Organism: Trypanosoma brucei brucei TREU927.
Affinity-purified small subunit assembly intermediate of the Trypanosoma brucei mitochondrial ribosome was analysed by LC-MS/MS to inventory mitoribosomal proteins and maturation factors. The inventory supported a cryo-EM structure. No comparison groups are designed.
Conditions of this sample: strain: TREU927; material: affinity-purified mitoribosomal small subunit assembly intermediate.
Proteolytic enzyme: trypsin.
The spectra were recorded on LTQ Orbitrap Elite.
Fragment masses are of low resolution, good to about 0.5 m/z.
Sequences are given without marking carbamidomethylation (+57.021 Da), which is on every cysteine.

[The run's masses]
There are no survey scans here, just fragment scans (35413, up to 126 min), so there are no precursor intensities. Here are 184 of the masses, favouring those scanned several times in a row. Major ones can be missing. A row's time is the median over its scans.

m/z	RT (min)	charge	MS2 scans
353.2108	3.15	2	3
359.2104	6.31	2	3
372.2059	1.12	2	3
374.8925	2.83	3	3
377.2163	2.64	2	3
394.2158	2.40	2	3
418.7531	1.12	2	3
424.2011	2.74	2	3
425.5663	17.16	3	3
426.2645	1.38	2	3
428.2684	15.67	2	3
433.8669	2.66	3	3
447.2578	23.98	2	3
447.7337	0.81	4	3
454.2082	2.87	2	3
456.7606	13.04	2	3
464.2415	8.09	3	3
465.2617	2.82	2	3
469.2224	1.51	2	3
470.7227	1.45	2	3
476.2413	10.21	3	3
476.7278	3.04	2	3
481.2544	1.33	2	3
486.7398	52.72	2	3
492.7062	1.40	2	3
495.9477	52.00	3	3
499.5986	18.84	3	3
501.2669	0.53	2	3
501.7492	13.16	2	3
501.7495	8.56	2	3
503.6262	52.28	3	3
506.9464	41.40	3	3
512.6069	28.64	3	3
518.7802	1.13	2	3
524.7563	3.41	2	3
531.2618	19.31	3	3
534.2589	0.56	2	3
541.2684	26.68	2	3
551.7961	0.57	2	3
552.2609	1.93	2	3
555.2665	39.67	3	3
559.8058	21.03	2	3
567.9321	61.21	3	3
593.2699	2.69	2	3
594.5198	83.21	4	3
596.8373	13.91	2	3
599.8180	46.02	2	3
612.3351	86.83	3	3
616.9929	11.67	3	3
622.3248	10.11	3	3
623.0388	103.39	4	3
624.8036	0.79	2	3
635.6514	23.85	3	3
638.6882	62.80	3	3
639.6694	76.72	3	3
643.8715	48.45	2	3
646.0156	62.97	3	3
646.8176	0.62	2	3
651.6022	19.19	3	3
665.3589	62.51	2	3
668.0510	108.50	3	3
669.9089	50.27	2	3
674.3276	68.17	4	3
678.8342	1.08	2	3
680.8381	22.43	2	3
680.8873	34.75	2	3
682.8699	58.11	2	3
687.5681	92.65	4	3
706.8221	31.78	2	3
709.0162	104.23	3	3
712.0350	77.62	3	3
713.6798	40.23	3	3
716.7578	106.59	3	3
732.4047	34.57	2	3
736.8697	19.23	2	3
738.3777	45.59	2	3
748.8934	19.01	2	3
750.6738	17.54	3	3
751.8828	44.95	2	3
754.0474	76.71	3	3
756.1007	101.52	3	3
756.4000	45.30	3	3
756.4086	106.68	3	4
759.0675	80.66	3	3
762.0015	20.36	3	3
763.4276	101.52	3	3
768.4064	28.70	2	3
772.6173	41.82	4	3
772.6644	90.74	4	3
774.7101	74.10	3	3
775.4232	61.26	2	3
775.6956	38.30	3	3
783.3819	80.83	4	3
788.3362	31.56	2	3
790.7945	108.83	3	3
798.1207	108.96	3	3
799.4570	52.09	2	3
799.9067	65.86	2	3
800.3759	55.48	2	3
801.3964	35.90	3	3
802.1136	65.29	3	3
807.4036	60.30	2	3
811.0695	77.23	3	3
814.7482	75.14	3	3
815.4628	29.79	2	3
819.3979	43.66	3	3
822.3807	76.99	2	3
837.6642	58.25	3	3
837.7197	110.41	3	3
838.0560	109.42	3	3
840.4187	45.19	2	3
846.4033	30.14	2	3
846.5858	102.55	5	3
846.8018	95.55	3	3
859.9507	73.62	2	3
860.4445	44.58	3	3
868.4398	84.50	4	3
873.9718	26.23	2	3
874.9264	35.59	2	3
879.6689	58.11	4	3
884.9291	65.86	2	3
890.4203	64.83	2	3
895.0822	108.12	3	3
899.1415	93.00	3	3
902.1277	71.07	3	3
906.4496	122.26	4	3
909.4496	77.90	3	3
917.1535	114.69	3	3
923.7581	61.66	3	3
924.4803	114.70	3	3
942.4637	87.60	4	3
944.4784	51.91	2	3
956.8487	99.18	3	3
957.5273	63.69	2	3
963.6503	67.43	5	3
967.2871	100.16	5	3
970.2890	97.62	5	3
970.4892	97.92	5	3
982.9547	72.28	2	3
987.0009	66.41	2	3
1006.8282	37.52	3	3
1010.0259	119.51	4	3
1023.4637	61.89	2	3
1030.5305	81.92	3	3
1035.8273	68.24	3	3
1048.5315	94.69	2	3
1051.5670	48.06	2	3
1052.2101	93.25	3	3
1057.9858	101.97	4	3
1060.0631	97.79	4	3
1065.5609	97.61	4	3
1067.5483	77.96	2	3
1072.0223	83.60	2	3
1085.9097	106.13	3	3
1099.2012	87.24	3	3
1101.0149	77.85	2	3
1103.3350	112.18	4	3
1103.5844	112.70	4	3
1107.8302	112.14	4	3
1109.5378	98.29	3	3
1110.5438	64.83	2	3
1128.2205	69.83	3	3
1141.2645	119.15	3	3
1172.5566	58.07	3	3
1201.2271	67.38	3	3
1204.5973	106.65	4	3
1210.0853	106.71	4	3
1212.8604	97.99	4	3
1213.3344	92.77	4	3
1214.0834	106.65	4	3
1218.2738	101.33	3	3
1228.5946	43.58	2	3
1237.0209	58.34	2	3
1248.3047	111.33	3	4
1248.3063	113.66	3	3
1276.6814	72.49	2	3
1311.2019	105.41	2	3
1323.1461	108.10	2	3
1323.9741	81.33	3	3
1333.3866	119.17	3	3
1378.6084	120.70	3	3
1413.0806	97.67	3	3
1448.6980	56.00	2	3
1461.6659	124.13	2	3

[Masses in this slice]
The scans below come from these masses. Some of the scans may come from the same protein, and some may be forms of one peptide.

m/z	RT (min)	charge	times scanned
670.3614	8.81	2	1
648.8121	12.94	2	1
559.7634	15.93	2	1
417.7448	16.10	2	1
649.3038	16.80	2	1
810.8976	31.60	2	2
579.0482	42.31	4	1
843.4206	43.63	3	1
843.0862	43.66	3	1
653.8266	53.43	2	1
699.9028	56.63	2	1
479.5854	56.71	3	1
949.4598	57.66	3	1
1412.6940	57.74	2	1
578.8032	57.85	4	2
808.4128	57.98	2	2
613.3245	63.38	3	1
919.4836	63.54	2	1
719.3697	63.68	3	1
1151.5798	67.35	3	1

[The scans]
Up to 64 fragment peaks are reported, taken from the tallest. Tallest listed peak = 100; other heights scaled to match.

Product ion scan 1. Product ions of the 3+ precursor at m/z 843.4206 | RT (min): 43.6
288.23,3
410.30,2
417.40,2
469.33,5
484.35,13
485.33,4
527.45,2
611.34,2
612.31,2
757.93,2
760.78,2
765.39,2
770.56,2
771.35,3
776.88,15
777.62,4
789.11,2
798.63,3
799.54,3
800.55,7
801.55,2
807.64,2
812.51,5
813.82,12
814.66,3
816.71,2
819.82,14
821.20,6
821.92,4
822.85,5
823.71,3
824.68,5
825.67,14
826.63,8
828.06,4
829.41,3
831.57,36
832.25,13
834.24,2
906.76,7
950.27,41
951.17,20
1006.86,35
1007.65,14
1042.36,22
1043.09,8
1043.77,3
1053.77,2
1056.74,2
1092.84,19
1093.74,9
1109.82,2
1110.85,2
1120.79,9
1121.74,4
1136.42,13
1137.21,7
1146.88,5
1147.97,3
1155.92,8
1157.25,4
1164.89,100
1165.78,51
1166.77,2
Best match: AQGSTAISLCEQLDKLHEEELR picked at isotope +1
ID confidence: 70%
Also possible: AQGSTAISLCEQ(deam)LDKLHEEELR, 30%
Protein: Uncharacterized protein (Tb08.28L1.130, Q57YZ6)
Fragment assignments (first sequence): {"y2": 288.23, "b7-H2O": 611.34, "y20^3": 776.88, "y21^3": 819.82, "b9": 829.41, "y14^2": 906.76, "y15^2": 950.27, "y16^2": 1006.86, "y17^2": 1042.36, "y18^2": 1092.84, "b20^2": 1120.79, "y19^2": 1136.42, "y20-H2O^2 or y20-NH3^2": 1155.92, "y20^2": 1164.89}

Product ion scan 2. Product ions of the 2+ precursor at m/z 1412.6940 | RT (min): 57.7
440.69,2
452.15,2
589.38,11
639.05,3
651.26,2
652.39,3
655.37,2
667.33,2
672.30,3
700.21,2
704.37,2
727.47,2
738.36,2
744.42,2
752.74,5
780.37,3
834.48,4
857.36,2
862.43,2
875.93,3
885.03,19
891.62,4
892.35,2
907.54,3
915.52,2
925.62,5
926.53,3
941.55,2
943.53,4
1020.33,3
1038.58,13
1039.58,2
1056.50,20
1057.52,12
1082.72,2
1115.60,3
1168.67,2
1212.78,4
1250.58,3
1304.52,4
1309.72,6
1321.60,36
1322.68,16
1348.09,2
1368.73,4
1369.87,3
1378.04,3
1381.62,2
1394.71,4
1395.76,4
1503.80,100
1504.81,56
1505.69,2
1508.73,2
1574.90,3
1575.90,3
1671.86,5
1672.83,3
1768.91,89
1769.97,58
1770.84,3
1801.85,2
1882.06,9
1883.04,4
Best match: FEEYMSGVLPPAPPPPPSEQEAISVR
ID confidence: 90%
Protein: Uncharacterized protein (Tb08.28L1.130, Q57YZ6)
Fragment assignments: {"a5": 672.30, "y17^2": 885.03, "a8": 915.52, "y18^2": 941.55, "b8": 943.53, "b9-H2O": 1038.58, "b9-H2O isotope": 1039.58, "b9": 1056.50, "b9 isotope": 1057.52, "y10": 1115.60, "y11": 1212.78, "b11": 1250.58, "y12": 1309.72, "b12": 1321.60, "b12 isotope": 1322.68, "y14": 1503.80, "y14 isotope": 1504.81, "y15": 1574.90, "y15 isotope": 1575.90, "y16": 1671.86, "y16 isotope": 1672.83, "y17": 1768.91, "y17 isotope": 1769.97, "y18": 1882.06, "y18 isotope": 1883.04}

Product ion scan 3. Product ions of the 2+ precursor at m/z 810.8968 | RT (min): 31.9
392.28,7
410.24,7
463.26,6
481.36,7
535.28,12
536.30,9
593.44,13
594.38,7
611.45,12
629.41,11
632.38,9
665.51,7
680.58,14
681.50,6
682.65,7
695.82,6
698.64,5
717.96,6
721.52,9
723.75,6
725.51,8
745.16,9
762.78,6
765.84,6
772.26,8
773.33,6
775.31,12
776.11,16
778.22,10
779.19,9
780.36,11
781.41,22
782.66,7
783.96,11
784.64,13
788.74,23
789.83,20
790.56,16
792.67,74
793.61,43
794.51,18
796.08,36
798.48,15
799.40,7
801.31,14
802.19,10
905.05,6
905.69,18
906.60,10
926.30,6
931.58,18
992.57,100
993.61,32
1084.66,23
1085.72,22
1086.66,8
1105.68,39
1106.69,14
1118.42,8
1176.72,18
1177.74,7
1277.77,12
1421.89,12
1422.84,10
Best match: AQGSTAISLCEQLDK
ID confidence: 99%
Protein: Uncharacterized protein (Tb08.28L1.130, Q57YZ6)
Fragment assignments: {"b7-H2O": 611.45, "b7": 629.41, "y5": 632.38, "y6": 792.67, "y6 isotope": 793.61, "y7": 905.69, "y7 isotope": 906.60, "y8": 992.57, "y8 isotope": 993.61, "y9": 1105.68, "y9 isotope": 1106.69, "y10": 1176.72, "y10 isotope": 1177.74, "y11": 1277.77, "y13": 1421.89, "y13 isotope": 1422.84}

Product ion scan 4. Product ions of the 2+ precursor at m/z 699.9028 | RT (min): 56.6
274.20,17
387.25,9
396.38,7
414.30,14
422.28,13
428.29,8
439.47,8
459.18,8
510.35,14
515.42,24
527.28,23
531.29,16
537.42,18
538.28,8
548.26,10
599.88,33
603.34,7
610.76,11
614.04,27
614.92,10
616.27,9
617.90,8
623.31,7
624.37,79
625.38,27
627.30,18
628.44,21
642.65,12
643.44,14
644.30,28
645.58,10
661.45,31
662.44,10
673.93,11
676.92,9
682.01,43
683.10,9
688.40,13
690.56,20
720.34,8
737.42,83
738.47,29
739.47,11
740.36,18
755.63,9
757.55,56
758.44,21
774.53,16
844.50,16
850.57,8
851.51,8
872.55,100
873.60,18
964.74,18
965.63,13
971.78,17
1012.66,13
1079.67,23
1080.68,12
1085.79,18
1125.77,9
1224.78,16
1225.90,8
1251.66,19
Best match: LSLNVDELQLVR
ID confidence: 99%
Protein: Uncharacterized protein (Tb08.28L1.130, Q57YZ6)
Fragment assignments: {"y2": 274.20, "y3": 387.25, "b4": 428.29, "b5-NH3": 510.35, "y4": 515.42, "b5": 527.28, "y10^2": 599.88, "b6-H2O": 624.37, "y5": 628.44, "y11^2": 643.44, "y6": 757.55, "y6 isotope": 758.44, "y7": 872.55, "y7 isotope": 873.60, "y8": 971.78, "b9": 1012.66, "y9": 1085.79, "b10": 1125.77, "b11": 1224.78, "b11 isotope": 1225.90}

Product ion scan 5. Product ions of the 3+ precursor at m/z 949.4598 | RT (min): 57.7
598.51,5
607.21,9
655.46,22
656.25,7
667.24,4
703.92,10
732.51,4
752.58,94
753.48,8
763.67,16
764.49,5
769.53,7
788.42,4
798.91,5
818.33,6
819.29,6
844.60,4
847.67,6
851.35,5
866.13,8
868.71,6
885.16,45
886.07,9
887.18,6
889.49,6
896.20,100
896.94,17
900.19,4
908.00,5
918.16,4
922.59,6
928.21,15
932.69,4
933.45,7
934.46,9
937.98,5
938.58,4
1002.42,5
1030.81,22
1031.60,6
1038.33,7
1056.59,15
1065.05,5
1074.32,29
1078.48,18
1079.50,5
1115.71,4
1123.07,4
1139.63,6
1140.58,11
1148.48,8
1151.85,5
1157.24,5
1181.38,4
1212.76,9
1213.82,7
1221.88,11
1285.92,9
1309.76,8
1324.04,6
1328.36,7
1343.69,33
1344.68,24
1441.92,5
Best match: none found

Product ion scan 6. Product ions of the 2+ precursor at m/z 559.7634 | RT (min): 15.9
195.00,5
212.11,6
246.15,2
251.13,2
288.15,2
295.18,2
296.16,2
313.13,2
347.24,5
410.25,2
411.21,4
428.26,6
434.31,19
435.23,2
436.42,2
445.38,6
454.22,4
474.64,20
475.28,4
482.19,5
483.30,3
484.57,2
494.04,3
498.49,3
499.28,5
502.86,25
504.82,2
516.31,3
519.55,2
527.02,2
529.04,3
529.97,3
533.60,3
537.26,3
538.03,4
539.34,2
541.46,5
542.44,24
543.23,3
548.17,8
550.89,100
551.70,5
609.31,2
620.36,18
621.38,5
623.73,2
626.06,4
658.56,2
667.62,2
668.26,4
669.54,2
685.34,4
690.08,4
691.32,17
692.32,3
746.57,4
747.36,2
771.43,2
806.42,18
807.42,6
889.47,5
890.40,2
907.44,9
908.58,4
Best match: NPTDAWSTAR
ID confidence: 99%
Protein: Uncharacterized protein (Tb08.28L1.130, Q57YZ6)
Fragment assignments: {"b2": 212.11, "y2": 246.15, "b3-H2O": 295.18, "b3-NH3": 296.16, "y3": 347.24, "b4-H2O": 410.25, "b4-NH3": 411.21, "b4": 428.26, "y4": 434.31, "y4 isotope": 435.23, "y8^2": 454.22, "b5-NH3": 482.19, "b5": 499.28, "y9^2": 502.86, "precursor-H2O^2": 550.89, "y5": 620.36, "y5 isotope": 621.38, "b6-NH3": 668.26, "b6": 685.34, "y6": 691.32, "y6 isotope": 692.32, "y7": 806.42, "y7 isotope": 807.42, "y8-H2O": 889.47, "y8": 907.44, "y8 isotope": 908.58}

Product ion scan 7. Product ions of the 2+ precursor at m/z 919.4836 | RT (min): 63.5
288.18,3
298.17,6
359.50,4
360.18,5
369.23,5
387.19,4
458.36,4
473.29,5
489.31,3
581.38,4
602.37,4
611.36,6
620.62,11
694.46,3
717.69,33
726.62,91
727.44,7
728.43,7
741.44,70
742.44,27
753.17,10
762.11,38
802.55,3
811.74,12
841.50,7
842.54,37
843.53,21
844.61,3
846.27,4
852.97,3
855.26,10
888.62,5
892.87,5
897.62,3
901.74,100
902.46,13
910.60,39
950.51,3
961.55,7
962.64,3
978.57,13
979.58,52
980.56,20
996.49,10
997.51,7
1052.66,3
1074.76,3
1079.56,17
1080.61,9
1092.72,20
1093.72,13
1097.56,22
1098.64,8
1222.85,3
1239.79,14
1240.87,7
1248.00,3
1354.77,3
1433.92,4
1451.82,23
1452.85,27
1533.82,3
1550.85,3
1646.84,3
Best match: ESVAPDFLHTPWGILR
ID confidence: 99%
Protein: Uncharacterized protein (Tb08.28L1.130, Q57YZ6)
Fragment assignments: {"b3-H2O": 298.17, "b4-H2O": 369.23, "b4": 387.19, "y4": 458.36, "b6-H2O": 581.38, "y10-H2O^2": 611.36, "y10^2": 620.62, "y12-H2O^2": 717.69, "y12^2": 726.62, "y6": 741.44, "y6 isotope": 742.44, "y13-H2O^2": 753.17, "y13^2": 762.11, "y14-H2O^2": 802.55, "y14^2": 811.74, "b8-H2O": 841.50, "y7": 842.54, "y7 isotope": 843.53, "y15^2": 855.26, "precursor-H2O^2": 910.60, "y8-H2O": 961.55, "b9-H2O": 978.57, "y8": 979.58, "y8 isotope": 980.56, "b9": 996.49, "b9 isotope": 997.51, "y9-H2O": 1074.76, "b10-H2O": 1079.56, "b10-H2O isotope": 1080.61, "y9": 1092.72, "y9 isotope": 1093.72, "b10": 1097.56, "b10 isotope": 1098.64, "y10-NH3": 1222.85, "y10": 1239.79, "y10 isotope": 1240.87, "y11": 1354.77, "y12-H2O": 1433.92, "y12": 1451.82, "b14": 1550.85, "b15-NH3": 1646.84}

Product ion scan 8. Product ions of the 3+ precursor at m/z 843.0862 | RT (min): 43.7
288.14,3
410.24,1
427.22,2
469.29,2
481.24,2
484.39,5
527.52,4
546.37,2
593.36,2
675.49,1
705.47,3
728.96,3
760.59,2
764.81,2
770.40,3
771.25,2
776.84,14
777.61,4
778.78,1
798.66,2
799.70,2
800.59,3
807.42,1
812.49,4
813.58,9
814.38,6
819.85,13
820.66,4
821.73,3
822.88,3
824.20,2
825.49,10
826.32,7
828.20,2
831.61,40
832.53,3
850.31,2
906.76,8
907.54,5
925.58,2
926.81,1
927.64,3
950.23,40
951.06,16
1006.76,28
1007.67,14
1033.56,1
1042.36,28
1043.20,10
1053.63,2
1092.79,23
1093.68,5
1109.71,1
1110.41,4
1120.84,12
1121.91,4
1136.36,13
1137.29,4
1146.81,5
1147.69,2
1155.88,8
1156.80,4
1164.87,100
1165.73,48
Best match: AQGSTAISLCEQLDKLHEEELR
ID confidence: 99%
Protein: Uncharacterized protein (Tb08.28L1.130, Q57YZ6)
Fragment assignments: {"y2": 288.14, "y8^2": 527.52, "y11^2": 705.47, "y20^3": 776.84, "y21-H2O^3": 813.58, "y21^3": 819.85, "y14^2": 906.76, "y15^2": 950.23, "y16^2": 1006.76, "y17^2": 1042.36, "y8": 1053.63, "y18^2": 1092.79, "b20^2": 1120.84, "y19^2": 1136.36, "y20-H2O^2 or y20-NH3^2": 1155.88, "y20^2": 1164.87}

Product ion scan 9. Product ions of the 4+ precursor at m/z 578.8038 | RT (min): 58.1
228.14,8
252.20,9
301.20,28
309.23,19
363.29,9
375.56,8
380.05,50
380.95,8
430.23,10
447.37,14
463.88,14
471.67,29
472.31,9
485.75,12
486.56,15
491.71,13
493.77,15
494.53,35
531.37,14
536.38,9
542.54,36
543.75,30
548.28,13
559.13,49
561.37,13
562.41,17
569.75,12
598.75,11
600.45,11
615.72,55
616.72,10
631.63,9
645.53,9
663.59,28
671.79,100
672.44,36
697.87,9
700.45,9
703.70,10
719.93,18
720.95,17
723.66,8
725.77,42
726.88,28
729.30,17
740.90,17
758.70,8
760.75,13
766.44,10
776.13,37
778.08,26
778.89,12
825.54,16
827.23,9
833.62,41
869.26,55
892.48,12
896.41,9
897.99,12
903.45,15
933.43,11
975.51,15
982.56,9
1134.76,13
Best match: HYFQSVAHILENDLNSLRR
ID confidence: 99%
Protein: Uncharacterized protein (Tb08.28L1.130, Q57YZ6)
Fragment assignments: {"b2": 301.20, "y6^2": 380.05, "y4": 531.37, "b9^2": 542.54, "y9^2": 559.13, "y10^2": 615.72, "y5": 645.53, "b5 or b11^2": 663.59, "y17^3 or y11^2": 671.79, "y12^2": 740.90, "y6": 758.70, "y13^2": 776.13, "b13^2": 778.08, "y14^2 or b14-H2O^2": 825.54, "b7": 833.62, "y15^2": 869.26, "y16^2": 933.43}

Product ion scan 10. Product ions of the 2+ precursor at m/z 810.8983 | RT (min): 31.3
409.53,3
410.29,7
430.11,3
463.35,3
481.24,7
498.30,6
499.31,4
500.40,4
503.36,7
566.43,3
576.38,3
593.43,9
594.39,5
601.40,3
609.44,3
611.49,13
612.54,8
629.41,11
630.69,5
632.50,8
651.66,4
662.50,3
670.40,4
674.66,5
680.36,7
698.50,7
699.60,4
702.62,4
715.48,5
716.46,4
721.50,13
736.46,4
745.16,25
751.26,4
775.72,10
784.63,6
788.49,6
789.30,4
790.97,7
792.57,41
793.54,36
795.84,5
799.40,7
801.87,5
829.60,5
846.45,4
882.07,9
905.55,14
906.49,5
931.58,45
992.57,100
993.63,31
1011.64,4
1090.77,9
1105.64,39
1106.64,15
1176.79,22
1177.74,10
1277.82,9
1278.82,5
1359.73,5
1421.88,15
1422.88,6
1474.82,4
Same precursor as scan 3. The peaks in common include scan 3's y5, y6, y7, y8, y9, y10, y11 and y13.
Best match: AQGSTAISLCEQLDK
ID confidence: 99%
Protein: Uncharacterized protein (Tb08.28L1.130, Q57YZ6)
Fragment assignments: {"b6-H2O": 498.30, "y4": 503.36, "b7-H2O": 611.49, "b7": 629.41, "y5": 632.50, "b8-H2O": 698.50, "b8": 716.46, "y14^2": 775.72, "y6": 792.57, "b9": 829.60, "y7": 905.55, "y7 isotope": 906.49, "y8": 992.57, "y8 isotope": 993.63, "y9": 1105.64, "y9 isotope": 1106.64, "y10": 1176.79, "y10 isotope": 1177.74, "y11": 1277.82, "y11 isotope": 1278.82, "b13": 1359.73, "y13": 1421.88, "y13 isotope": 1422.88, "b14": 1474.82}

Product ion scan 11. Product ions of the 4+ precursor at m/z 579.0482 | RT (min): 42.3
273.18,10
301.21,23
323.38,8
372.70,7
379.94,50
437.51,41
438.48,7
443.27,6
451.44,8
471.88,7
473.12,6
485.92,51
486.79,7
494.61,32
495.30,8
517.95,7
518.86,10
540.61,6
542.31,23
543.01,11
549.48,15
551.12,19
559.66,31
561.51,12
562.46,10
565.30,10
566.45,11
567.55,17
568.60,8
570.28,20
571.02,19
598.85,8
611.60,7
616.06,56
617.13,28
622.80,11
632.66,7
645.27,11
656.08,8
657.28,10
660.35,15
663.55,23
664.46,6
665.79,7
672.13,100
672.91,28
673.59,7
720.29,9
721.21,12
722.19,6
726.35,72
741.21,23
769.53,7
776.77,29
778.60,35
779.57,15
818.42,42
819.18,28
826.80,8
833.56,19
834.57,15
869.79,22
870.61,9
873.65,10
Relative to scan 9, the neutral mass is about 0.98 Da heavier. Recurring here: that scan's b2, b7, b9^2, y6^2, y10^2 and y12^2.
Best match: HYFQSVAHILEN(deam)DLNSLRR
ID confidence: 80%
Also possible: HYFQSVAHILENDLN(deam)SLRR, 15%
Protein: Uncharacterized protein (Tb08.28L1.130, Q57YZ6)
Fragment assignments (first sequence): {"a2": 273.18, "b2": 301.21, "y6^2": 379.94, "y7^2": 437.51, "b8^2": 485.92, "y12^3": 494.61, "b9^2": 542.31, "y9^2": 559.66, "b10^2": 598.85, "y10^2": 616.06, "y5 or b5-H2O": 645.27, "y17^3": 672.13, "b12^2": 721.21, "y18^3": 726.35, "y12^2": 741.21, "b13-H2O^2": 769.53, "y13^2": 776.77, "b13^2": 778.60, "b7": 833.56, "y15^2": 869.79, "y7": 873.65}

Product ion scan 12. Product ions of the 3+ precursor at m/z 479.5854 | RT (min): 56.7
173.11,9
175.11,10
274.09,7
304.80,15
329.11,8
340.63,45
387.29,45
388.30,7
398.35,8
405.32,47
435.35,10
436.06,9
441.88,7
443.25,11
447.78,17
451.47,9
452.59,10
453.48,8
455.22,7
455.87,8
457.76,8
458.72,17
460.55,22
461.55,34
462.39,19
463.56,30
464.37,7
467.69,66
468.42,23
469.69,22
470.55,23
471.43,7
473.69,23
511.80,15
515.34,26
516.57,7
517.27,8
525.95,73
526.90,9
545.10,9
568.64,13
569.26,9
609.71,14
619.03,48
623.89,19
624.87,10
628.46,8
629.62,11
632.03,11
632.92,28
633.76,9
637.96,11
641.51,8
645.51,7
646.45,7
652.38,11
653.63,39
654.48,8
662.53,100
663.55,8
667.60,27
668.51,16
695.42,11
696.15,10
Against scan 4, the neutral mass is about 37.94 Da heavier. The peaks in common include that scan's y2, y3, y4 and y5. Moved by the same mass, divided by the ion's charge: that scan's y10^2 to 619.03, y11^2 to 662.53.
Best match: LSLNVDELQLVR, carrying a calcium ion in place of two protons (+37.947 Da) at an undetermined site
ID confidence: 90%
Protein: Uncharacterized protein (Tb08.28L1.130, Q57YZ6)
Fragment assignments: {"a2": 173.11, "y1": 175.11, "y2": 274.09, "b6^2": 340.63, "y3": 387.29, "y3 isotope": 388.30, "b7^2": 405.32, "y7^2": 455.87, "b8^2": 461.55, "precursor-H2O^3": 473.69, "y4": 515.34, "b9^2": 525.95, "y10^2": 619.03, "y5": 628.46, "b11^2": 632.03, "y11^2": 662.53}

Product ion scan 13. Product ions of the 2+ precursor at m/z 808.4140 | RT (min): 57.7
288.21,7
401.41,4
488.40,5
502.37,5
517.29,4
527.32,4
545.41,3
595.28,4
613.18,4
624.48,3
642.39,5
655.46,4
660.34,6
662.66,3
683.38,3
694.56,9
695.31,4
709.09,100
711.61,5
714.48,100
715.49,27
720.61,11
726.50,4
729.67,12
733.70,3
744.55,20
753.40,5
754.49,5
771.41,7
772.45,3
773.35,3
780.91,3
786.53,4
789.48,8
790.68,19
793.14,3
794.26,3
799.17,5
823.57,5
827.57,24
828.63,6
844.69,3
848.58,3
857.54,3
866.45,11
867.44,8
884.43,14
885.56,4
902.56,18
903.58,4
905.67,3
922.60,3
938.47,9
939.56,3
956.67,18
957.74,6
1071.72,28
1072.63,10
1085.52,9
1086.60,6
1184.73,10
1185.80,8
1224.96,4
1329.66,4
Best match: ASTGDLDELPESLLR
ID confidence: 99%
Protein: Uncharacterized protein (Tb08.28L1.130, Q57YZ6)
Fragment assignments: {"y2": 288.21, "y3": 401.41, "y4": 488.40, "a6": 517.29, "b6-H2O": 527.32, "b6": 545.41, "b7-H2O": 642.39, "b7": 660.34, "y6": 714.48, "y6 isotope": 715.49, "y13-H2O^2": 720.61, "y13^2": 729.67, "b8-H2O": 771.41, "b8-H2O isotope": 772.45, "b8": 789.48, "y7": 827.57, "y7 isotope": 828.63, "b9-H2O": 884.43, "b9-H2O isotope": 885.56, "b9": 902.56, "b9 isotope": 903.58, "y8-H2O": 938.47, "y8": 956.67, "y8 isotope": 957.74, "y9": 1071.72, "y9 isotope": 1072.63, "y10": 1184.73, "y10 isotope": 1185.80}

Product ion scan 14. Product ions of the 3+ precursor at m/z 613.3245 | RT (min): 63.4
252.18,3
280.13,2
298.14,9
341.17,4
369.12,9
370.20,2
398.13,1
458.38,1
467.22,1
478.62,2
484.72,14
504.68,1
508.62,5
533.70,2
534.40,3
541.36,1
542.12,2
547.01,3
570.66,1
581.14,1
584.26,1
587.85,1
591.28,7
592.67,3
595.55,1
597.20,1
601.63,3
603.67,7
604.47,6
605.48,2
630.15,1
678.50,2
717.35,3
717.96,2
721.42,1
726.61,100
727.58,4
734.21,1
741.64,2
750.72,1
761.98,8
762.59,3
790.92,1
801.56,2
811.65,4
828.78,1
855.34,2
The same neutral mass as scan 7, in a different charge state and at about the same time. Recurring here: that scan's y12^2, y13^2 and y14^2.
Best match: ESVAPDFLHTPWGILR
ID confidence: 99%
Protein: Uncharacterized protein (Tb08.28L1.130, Q57YZ6)
Fragment assignments: {"b3-H2O": 298.14, "b4-H2O": 369.12, "b4-H2O isotope": 370.20, "y12^3": 484.72, "y9^2": 547.01, "y12^2": 726.61, "y13^2": 761.98, "y14^2": 811.65}

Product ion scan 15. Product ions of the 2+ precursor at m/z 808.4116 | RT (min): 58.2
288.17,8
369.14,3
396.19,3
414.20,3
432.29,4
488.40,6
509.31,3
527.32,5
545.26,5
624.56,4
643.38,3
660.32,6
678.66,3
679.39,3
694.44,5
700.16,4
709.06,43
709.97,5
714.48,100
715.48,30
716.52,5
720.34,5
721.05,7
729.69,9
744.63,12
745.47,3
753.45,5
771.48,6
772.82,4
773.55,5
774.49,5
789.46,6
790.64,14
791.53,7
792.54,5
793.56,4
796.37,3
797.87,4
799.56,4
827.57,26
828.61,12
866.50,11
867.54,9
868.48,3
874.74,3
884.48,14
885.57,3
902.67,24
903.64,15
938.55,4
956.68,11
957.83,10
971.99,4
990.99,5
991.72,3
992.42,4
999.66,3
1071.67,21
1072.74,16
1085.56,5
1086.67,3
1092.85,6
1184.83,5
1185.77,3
The same precursor as scan 13. The peaks in common include scan 13's y2, y4, y6, y7, y8, y9, y10 and y13^2.
Best match: ASTGDLDELPESLLR
ID confidence: 99%
Protein: Uncharacterized protein (Tb08.28L1.130, Q57YZ6)
Fragment assignments: {"y2": 288.17, "b5-H2O": 414.20, "b5": 432.29, "y4": 488.40, "b6-H2O": 527.32, "b6": 545.26, "b7": 660.32, "y6": 714.48, "y6 isotope": 715.48, "y13^2": 729.69, "b8-H2O": 771.48, "b8": 789.46, "precursor-H2O^2": 799.56, "y7": 827.57, "y7 isotope": 828.61, "b9-H2O": 884.48, "b9-H2O isotope": 885.57, "b9": 902.67, "b9 isotope": 903.64, "y8-H2O": 938.55, "y8": 956.68, "b10": 999.66, "y9": 1071.67, "y9 isotope": 1072.74, "y10": 1184.83, "y10 isotope": 1185.77}

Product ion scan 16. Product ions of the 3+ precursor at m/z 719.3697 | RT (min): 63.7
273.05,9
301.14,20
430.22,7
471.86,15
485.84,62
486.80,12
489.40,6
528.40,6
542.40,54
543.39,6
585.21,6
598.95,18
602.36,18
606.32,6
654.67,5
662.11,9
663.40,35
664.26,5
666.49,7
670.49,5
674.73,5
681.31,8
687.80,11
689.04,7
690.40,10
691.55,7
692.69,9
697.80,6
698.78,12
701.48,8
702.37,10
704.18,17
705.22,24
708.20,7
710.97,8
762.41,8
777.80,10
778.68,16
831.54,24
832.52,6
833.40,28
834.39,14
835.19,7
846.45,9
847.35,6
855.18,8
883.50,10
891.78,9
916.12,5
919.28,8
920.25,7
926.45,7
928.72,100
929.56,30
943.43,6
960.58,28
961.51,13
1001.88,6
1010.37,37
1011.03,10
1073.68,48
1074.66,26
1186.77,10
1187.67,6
Against scan 9, this peptide measures about 156.10 Da lighter. Recurring here: that scan's b2, b7, b9^2 and b13^2. Shifted by that mass, divided by the ion's charge: that scan's y5 to 489.40 (y4 here), y6 to 602.36 (y5 here), y16^2 to 855.18 (y15^2 here).
Best match: HYFQSVAHILENDLNSLR
ID confidence: 99%
Protein: Uncharacterized protein (Tb08.28L1.130, Q57YZ6)
Fragment assignments: {"b2": 301.14, "b3-H2O": 430.22, "b8^2": 485.84, "y4": 489.40, "b9^2": 542.40, "b10^2": 598.95, "y5": 602.36, "b5 or b11^2": 663.40, "b6": 762.41, "b13^2": 777.80, "y7": 831.54, "y7 isotope": 832.52, "b7": 833.40, "b7 isotope": 834.39, "y15^2": 855.18, "b15^2": 891.78, "y16^2": 928.72, "y8": 960.58, "y8 isotope": 961.51, "y17^2": 1010.37, "y9": 1073.68, "y9 isotope": 1074.66, "y10": 1186.77, "y10 isotope": 1187.67}

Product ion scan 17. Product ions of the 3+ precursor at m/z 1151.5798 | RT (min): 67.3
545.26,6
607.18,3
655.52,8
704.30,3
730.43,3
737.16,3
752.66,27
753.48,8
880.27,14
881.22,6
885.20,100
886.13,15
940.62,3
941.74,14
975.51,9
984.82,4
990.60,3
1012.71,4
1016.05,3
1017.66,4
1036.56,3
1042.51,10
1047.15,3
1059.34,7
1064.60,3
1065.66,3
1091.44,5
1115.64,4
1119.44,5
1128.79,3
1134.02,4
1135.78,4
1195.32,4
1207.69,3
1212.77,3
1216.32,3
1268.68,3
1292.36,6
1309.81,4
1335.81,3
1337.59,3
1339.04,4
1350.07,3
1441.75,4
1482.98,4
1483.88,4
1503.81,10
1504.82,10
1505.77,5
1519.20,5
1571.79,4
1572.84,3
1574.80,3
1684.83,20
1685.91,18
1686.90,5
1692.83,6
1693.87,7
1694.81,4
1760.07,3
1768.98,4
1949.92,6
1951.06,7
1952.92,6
Compared with scan 2, this peptide measures about 628.34 Da heavier. The peaks in common include that scan's y10, y11, y12, y14, y15, y17, y17^2 and y18^2. Moved by the same mass: scan 2's b8 to 1571.79 (b13 here), b9 to 1684.83 (b14 here), b12 to 1949.92 (b17 here).
Best match: LCVQKFEEYMSGVLPPAPPPPPSEQEAISVR
ID confidence: 90%
Protein: Uncharacterized protein (Tb08.28L1.130, Q57YZ6)
Fragment assignments: {"y5": 545.26, "y12^2": 655.52, "y14^2": 752.66, "y17^2": 885.20, "y18^2": 941.74, "b17^2": 975.51, "y10": 1115.64, "y22^2": 1128.79, "y11": 1212.77, "y12": 1309.81, "y14": 1503.81, "y14 isotope": 1504.82, "b13": 1571.79, "b13 isotope": 1572.84, "y15": 1574.80, "b14": 1684.83, "b14 isotope": 1685.91, "y17": 1768.98, "b17": 1949.92, "b17 isotope": 1951.06}

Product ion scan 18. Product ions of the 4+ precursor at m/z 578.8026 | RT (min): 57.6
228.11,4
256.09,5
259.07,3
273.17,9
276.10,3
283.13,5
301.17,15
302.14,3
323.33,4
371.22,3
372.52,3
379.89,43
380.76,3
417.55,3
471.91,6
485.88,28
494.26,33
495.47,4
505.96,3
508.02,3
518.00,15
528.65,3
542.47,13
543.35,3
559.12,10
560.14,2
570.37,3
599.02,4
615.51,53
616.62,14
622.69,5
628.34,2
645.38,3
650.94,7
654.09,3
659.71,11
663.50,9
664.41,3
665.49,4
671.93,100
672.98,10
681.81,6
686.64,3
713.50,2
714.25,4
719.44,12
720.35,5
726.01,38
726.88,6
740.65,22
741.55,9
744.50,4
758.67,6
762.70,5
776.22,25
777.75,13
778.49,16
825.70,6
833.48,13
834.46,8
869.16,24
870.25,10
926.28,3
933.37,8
Same precursor as scan 9. Recurring here: that scan's b13^2, y6, y6^2, y9^2, y10^2, y12^2, y13^2 and y15^2.
Best match: HYFQSVAHILENDLNSLRR
ID confidence: 99%
Protein: Uncharacterized protein (Tb08.28L1.130, Q57YZ6)
Fragment assignments: {"a2": 273.17, "b2": 301.17, "y6^2": 379.89, "b8^2": 485.88, "y12^3 or y8^2": 494.26, "y13^3": 518.00, "b9^2": 542.47, "y9^2": 559.12, "b10^2": 599.02, "y10^2": 615.51, "b5 or b11^2": 663.50, "y11^2": 671.93, "y18^3": 726.01, "y12^2": 740.65, "b6-H2O": 744.50, "y6": 758.67, "y13^2": 776.22, "b13^2": 777.75, "b7": 833.48, "y15^2": 869.16}

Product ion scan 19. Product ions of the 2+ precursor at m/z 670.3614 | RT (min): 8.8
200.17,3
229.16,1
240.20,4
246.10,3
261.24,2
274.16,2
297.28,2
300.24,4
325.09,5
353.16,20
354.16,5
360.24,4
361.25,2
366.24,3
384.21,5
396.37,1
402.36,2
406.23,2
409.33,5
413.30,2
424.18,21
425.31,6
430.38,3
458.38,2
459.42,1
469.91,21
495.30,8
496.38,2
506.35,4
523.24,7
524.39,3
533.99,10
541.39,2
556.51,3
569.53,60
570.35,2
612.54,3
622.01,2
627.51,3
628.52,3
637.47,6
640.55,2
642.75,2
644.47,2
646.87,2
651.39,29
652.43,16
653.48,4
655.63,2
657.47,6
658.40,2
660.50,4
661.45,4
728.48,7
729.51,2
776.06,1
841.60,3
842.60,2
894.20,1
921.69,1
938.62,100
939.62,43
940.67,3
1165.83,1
Best match: SDAKPIATMHIR
ID confidence: 99%
Protein: Uncharacterized protein (Tb08.28L1.130, Q57YZ6)
Fragment assignments: {"a3": 246.10, "b3": 274.16, "b4-H2O": 384.21, "b4": 402.36, "y8^2": 469.91, "y9^2": 533.99, "y4": 556.51, "y10^2": 569.53, "b6": 612.54, "y5": 657.47, "y5 isotope": 658.40, "precursor-H2O^2": 661.45, "y6": 728.48, "y6 isotope": 729.51, "y7": 841.60, "y7 isotope": 842.60, "y8": 938.62, "y8 isotope": 939.62}

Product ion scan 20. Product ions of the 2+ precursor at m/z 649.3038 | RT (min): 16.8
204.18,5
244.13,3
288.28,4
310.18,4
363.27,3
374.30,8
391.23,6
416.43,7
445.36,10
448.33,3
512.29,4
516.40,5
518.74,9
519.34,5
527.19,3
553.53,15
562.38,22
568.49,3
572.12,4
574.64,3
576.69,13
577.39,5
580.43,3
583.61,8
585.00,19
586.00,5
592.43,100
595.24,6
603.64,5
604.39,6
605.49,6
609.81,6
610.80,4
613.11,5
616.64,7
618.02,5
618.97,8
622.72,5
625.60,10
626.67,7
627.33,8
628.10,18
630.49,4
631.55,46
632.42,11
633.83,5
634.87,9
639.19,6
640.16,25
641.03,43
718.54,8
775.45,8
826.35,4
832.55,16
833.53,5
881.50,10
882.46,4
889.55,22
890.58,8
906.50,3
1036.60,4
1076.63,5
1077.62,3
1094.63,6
Best match: SSSFGGGSN(deam)AAGLGK
ID confidence: 90%
Protein: Uncharacterized protein (Tb08.28L1.130, Q57YZ6)
Fragment assignments: {"y2": 204.18, "b3-H2O": 244.13, "y4": 374.30, "b4-H2O": 391.23, "y5": 445.36, "b5-H2O": 448.33, "y6": 516.40, "y12^2": 518.74, "y13-H2O^2": 553.53, "y13^2 or b7-H2O": 562.38, "b7": 580.43, "y7": 631.55, "y7 isotope": 632.42, "precursor-H2O^2": 640.16, "y8": 718.54, "y9": 775.45, "y10": 832.55, "y10 isotope": 833.53, "y11": 889.55, "y11 isotope": 890.58, "b11-H2O": 906.50, "y12": 1036.60, "b13-H2O": 1076.63, "b13": 1094.63}

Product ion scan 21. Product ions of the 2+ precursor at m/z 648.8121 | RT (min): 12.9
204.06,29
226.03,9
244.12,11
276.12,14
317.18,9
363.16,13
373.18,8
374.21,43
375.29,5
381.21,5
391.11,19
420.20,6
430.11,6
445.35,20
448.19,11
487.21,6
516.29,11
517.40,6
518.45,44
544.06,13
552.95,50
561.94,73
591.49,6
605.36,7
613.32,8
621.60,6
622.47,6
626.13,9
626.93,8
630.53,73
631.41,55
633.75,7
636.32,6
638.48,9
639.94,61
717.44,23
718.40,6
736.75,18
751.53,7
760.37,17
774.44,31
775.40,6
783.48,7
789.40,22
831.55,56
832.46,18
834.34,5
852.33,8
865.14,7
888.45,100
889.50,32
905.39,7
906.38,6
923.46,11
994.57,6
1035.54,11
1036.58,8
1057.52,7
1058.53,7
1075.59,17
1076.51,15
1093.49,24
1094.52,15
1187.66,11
Relative to scan 20, the neutral mass is about 0.98 Da lighter. Shared peaks include that scan's y2, y4, y5, y6 and y12^2.
Best match: SSSFGGGSNAAGLGK
ID confidence: 99%
Protein: Uncharacterized protein (Tb08.28L1.130, Q57YZ6)
Fragment assignments: {"y2": 204.06, "b3-H2O": 244.12, "y3": 317.18, "y4": 374.21, "y4 isotope": 375.29, "a4": 381.21, "b4-H2O": 391.11, "y5": 445.35, "b5-H2O": 448.19, "y6": 516.29, "y12^2": 518.45, "y13-H2O^2": 552.95, "y13^2": 561.94, "y14^2": 605.36, "y7-NH3": 613.32, "y7": 630.53, "precursor-H2O^2": 639.94, "y8": 717.44, "y8 isotope": 718.40, "y9": 774.44, "y9 isotope": 775.40, "y10": 831.55, "y10 isotope": 832.46, "b10-H2O": 834.34, "b10": 852.33, "y11": 888.45, "y11 isotope": 889.50, "b11-H2O": 905.39, "b11": 923.46, "y12": 1035.54, "y12 isotope": 1036.58, "b13-H2O": 1075.59, "b13": 1093.49, "b13 isotope": 1094.52}

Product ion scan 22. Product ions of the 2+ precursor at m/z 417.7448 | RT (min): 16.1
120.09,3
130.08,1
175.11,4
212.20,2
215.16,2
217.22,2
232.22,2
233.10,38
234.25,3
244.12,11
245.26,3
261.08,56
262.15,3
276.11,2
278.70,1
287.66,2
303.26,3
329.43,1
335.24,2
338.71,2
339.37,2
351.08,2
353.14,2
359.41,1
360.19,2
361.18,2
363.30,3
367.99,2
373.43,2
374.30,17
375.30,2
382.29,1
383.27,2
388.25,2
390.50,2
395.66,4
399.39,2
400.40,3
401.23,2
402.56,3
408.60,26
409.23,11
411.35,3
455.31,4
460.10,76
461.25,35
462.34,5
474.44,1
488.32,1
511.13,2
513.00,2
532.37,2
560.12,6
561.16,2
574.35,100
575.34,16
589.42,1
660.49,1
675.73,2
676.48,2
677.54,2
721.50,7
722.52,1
Best match: IFLSAQR
ID confidence: 99%
Protein: Uncharacterized protein (Tb08.28L1.130, Q57YZ6)
Fragment assignments: {"imm F": 120.09, "y1": 175.11, "a2": 233.10, "b2-NH3": 244.12, "b2": 261.08, "y2": 303.26, "b3 or y3": 374.30, "precursor-H2O^2": 408.60, "y4 or b4": 461.25, "y5": 574.35, "y5 isotope": 575.34, "y6": 721.50, "y6 isotope": 722.52}

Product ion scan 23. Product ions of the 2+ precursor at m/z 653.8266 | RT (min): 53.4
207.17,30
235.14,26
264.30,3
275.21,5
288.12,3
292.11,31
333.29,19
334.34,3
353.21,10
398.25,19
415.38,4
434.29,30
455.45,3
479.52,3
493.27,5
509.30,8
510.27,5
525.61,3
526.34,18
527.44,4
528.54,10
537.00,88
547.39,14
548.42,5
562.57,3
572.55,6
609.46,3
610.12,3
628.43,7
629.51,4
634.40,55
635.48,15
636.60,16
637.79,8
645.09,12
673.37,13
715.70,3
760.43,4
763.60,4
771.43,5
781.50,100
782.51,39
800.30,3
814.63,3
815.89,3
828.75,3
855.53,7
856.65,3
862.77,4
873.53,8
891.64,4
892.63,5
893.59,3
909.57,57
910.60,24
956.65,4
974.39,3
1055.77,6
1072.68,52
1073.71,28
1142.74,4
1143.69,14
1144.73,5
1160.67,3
Best match: YAYQFSLTWK
ID confidence: 99%
Protein: Uncharacterized protein (Tb08.28L1.130, Q57YZ6)
Fragment assignments: {"a2": 207.17, "b2": 235.14, "y2": 333.29, "b3": 398.25, "y3": 434.29, "y7^2": 455.45, "b4-NH3": 509.30, "b4": 526.34, "b4 isotope": 527.44, "y8^2": 537.00, "y4": 547.39, "y4 isotope": 548.42, "y9^2": 572.55, "y5": 634.40, "y5 isotope": 635.48, "precursor-H2O^2": 645.09, "b5": 673.37, "b6": 760.43, "y6": 781.50, "y6 isotope": 782.51, "b7-H2O": 855.53, "b7-H2O isotope": 856.65, "b7": 873.53, "y7-H2O": 891.64, "y7": 909.57, "y7 isotope": 910.60, "b8-H2O": 956.65, "b8": 974.39, "y8": 1072.68, "y8 isotope": 1073.71, "b9-H2O": 1142.74, "y9": 1143.69, "y9 isotope": 1144.73, "b9": 1160.67}

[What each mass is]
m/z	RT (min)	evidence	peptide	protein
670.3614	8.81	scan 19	SDAKPIATMHIR	Tb08.28L1.130
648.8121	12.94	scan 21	SSSFGGGSNAAGLGK	Tb08.28L1.130
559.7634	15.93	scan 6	NPTDAWSTAR	Tb08.28L1.130
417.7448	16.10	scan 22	IFLSAQR	Tb08.28L1.130
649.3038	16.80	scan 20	SSSFGGGSN(deam)AAGLGK	Tb08.28L1.130
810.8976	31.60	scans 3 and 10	AQGSTAISLCEQLDK	Tb08.28L1.130
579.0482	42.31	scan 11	HYFQSVAHILEN(deam)DLNSLRR (site uncertain)	Tb08.28L1.130
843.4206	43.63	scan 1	AQGSTAISLCEQLDKLHEEELR picked at isotope +1 (uncertain)	Tb08.28L1.130
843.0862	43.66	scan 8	AQGSTAISLCEQLDKLHEEELR	Tb08.28L1.130
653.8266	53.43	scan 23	YAYQFSLTWK	Tb08.28L1.130
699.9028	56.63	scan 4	LSLNVDELQLVR	Tb08.28L1.130
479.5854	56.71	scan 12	LSLNVDELQLVR and a calcium ion in place of two protons (+37.947 Da), position not fixed by the fragments	Tb08.28L1.130
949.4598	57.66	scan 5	unassigned	-
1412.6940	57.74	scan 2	FEEYMSGVLPPAPPPPPSEQEAISVR	Tb08.28L1.130
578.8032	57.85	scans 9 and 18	HYFQSVAHILENDLNSLRR	Tb08.28L1.130
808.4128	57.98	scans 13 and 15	ASTGDLDELPESLLR	Tb08.28L1.130
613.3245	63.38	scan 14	ESVAPDFLHTPWGILR	Tb08.28L1.130
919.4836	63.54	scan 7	ESVAPDFLHTPWGILR	Tb08.28L1.130
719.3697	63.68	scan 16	HYFQSVAHILENDLNSLR	Tb08.28L1.130
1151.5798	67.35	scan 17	LCVQKFEEYMSGVLPPAPPPPPSEQEAISVR	Tb08.28L1.130

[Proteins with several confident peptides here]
- Scans 1, 2, 3, 4, 6, 7, 8, 9, 10, 11, 12, 13, 14, 15, 16, 17, 18, 19, 20, 21, 22 and 23: 14 peptides of Uncharacterized protein (Tb08.28L1.130, Q57YZ6). These scans cover residues 185-215, 224-260, 273-301, 333-351, 402-417, 438-449, 452-466 and 468-477 of its 796 residues.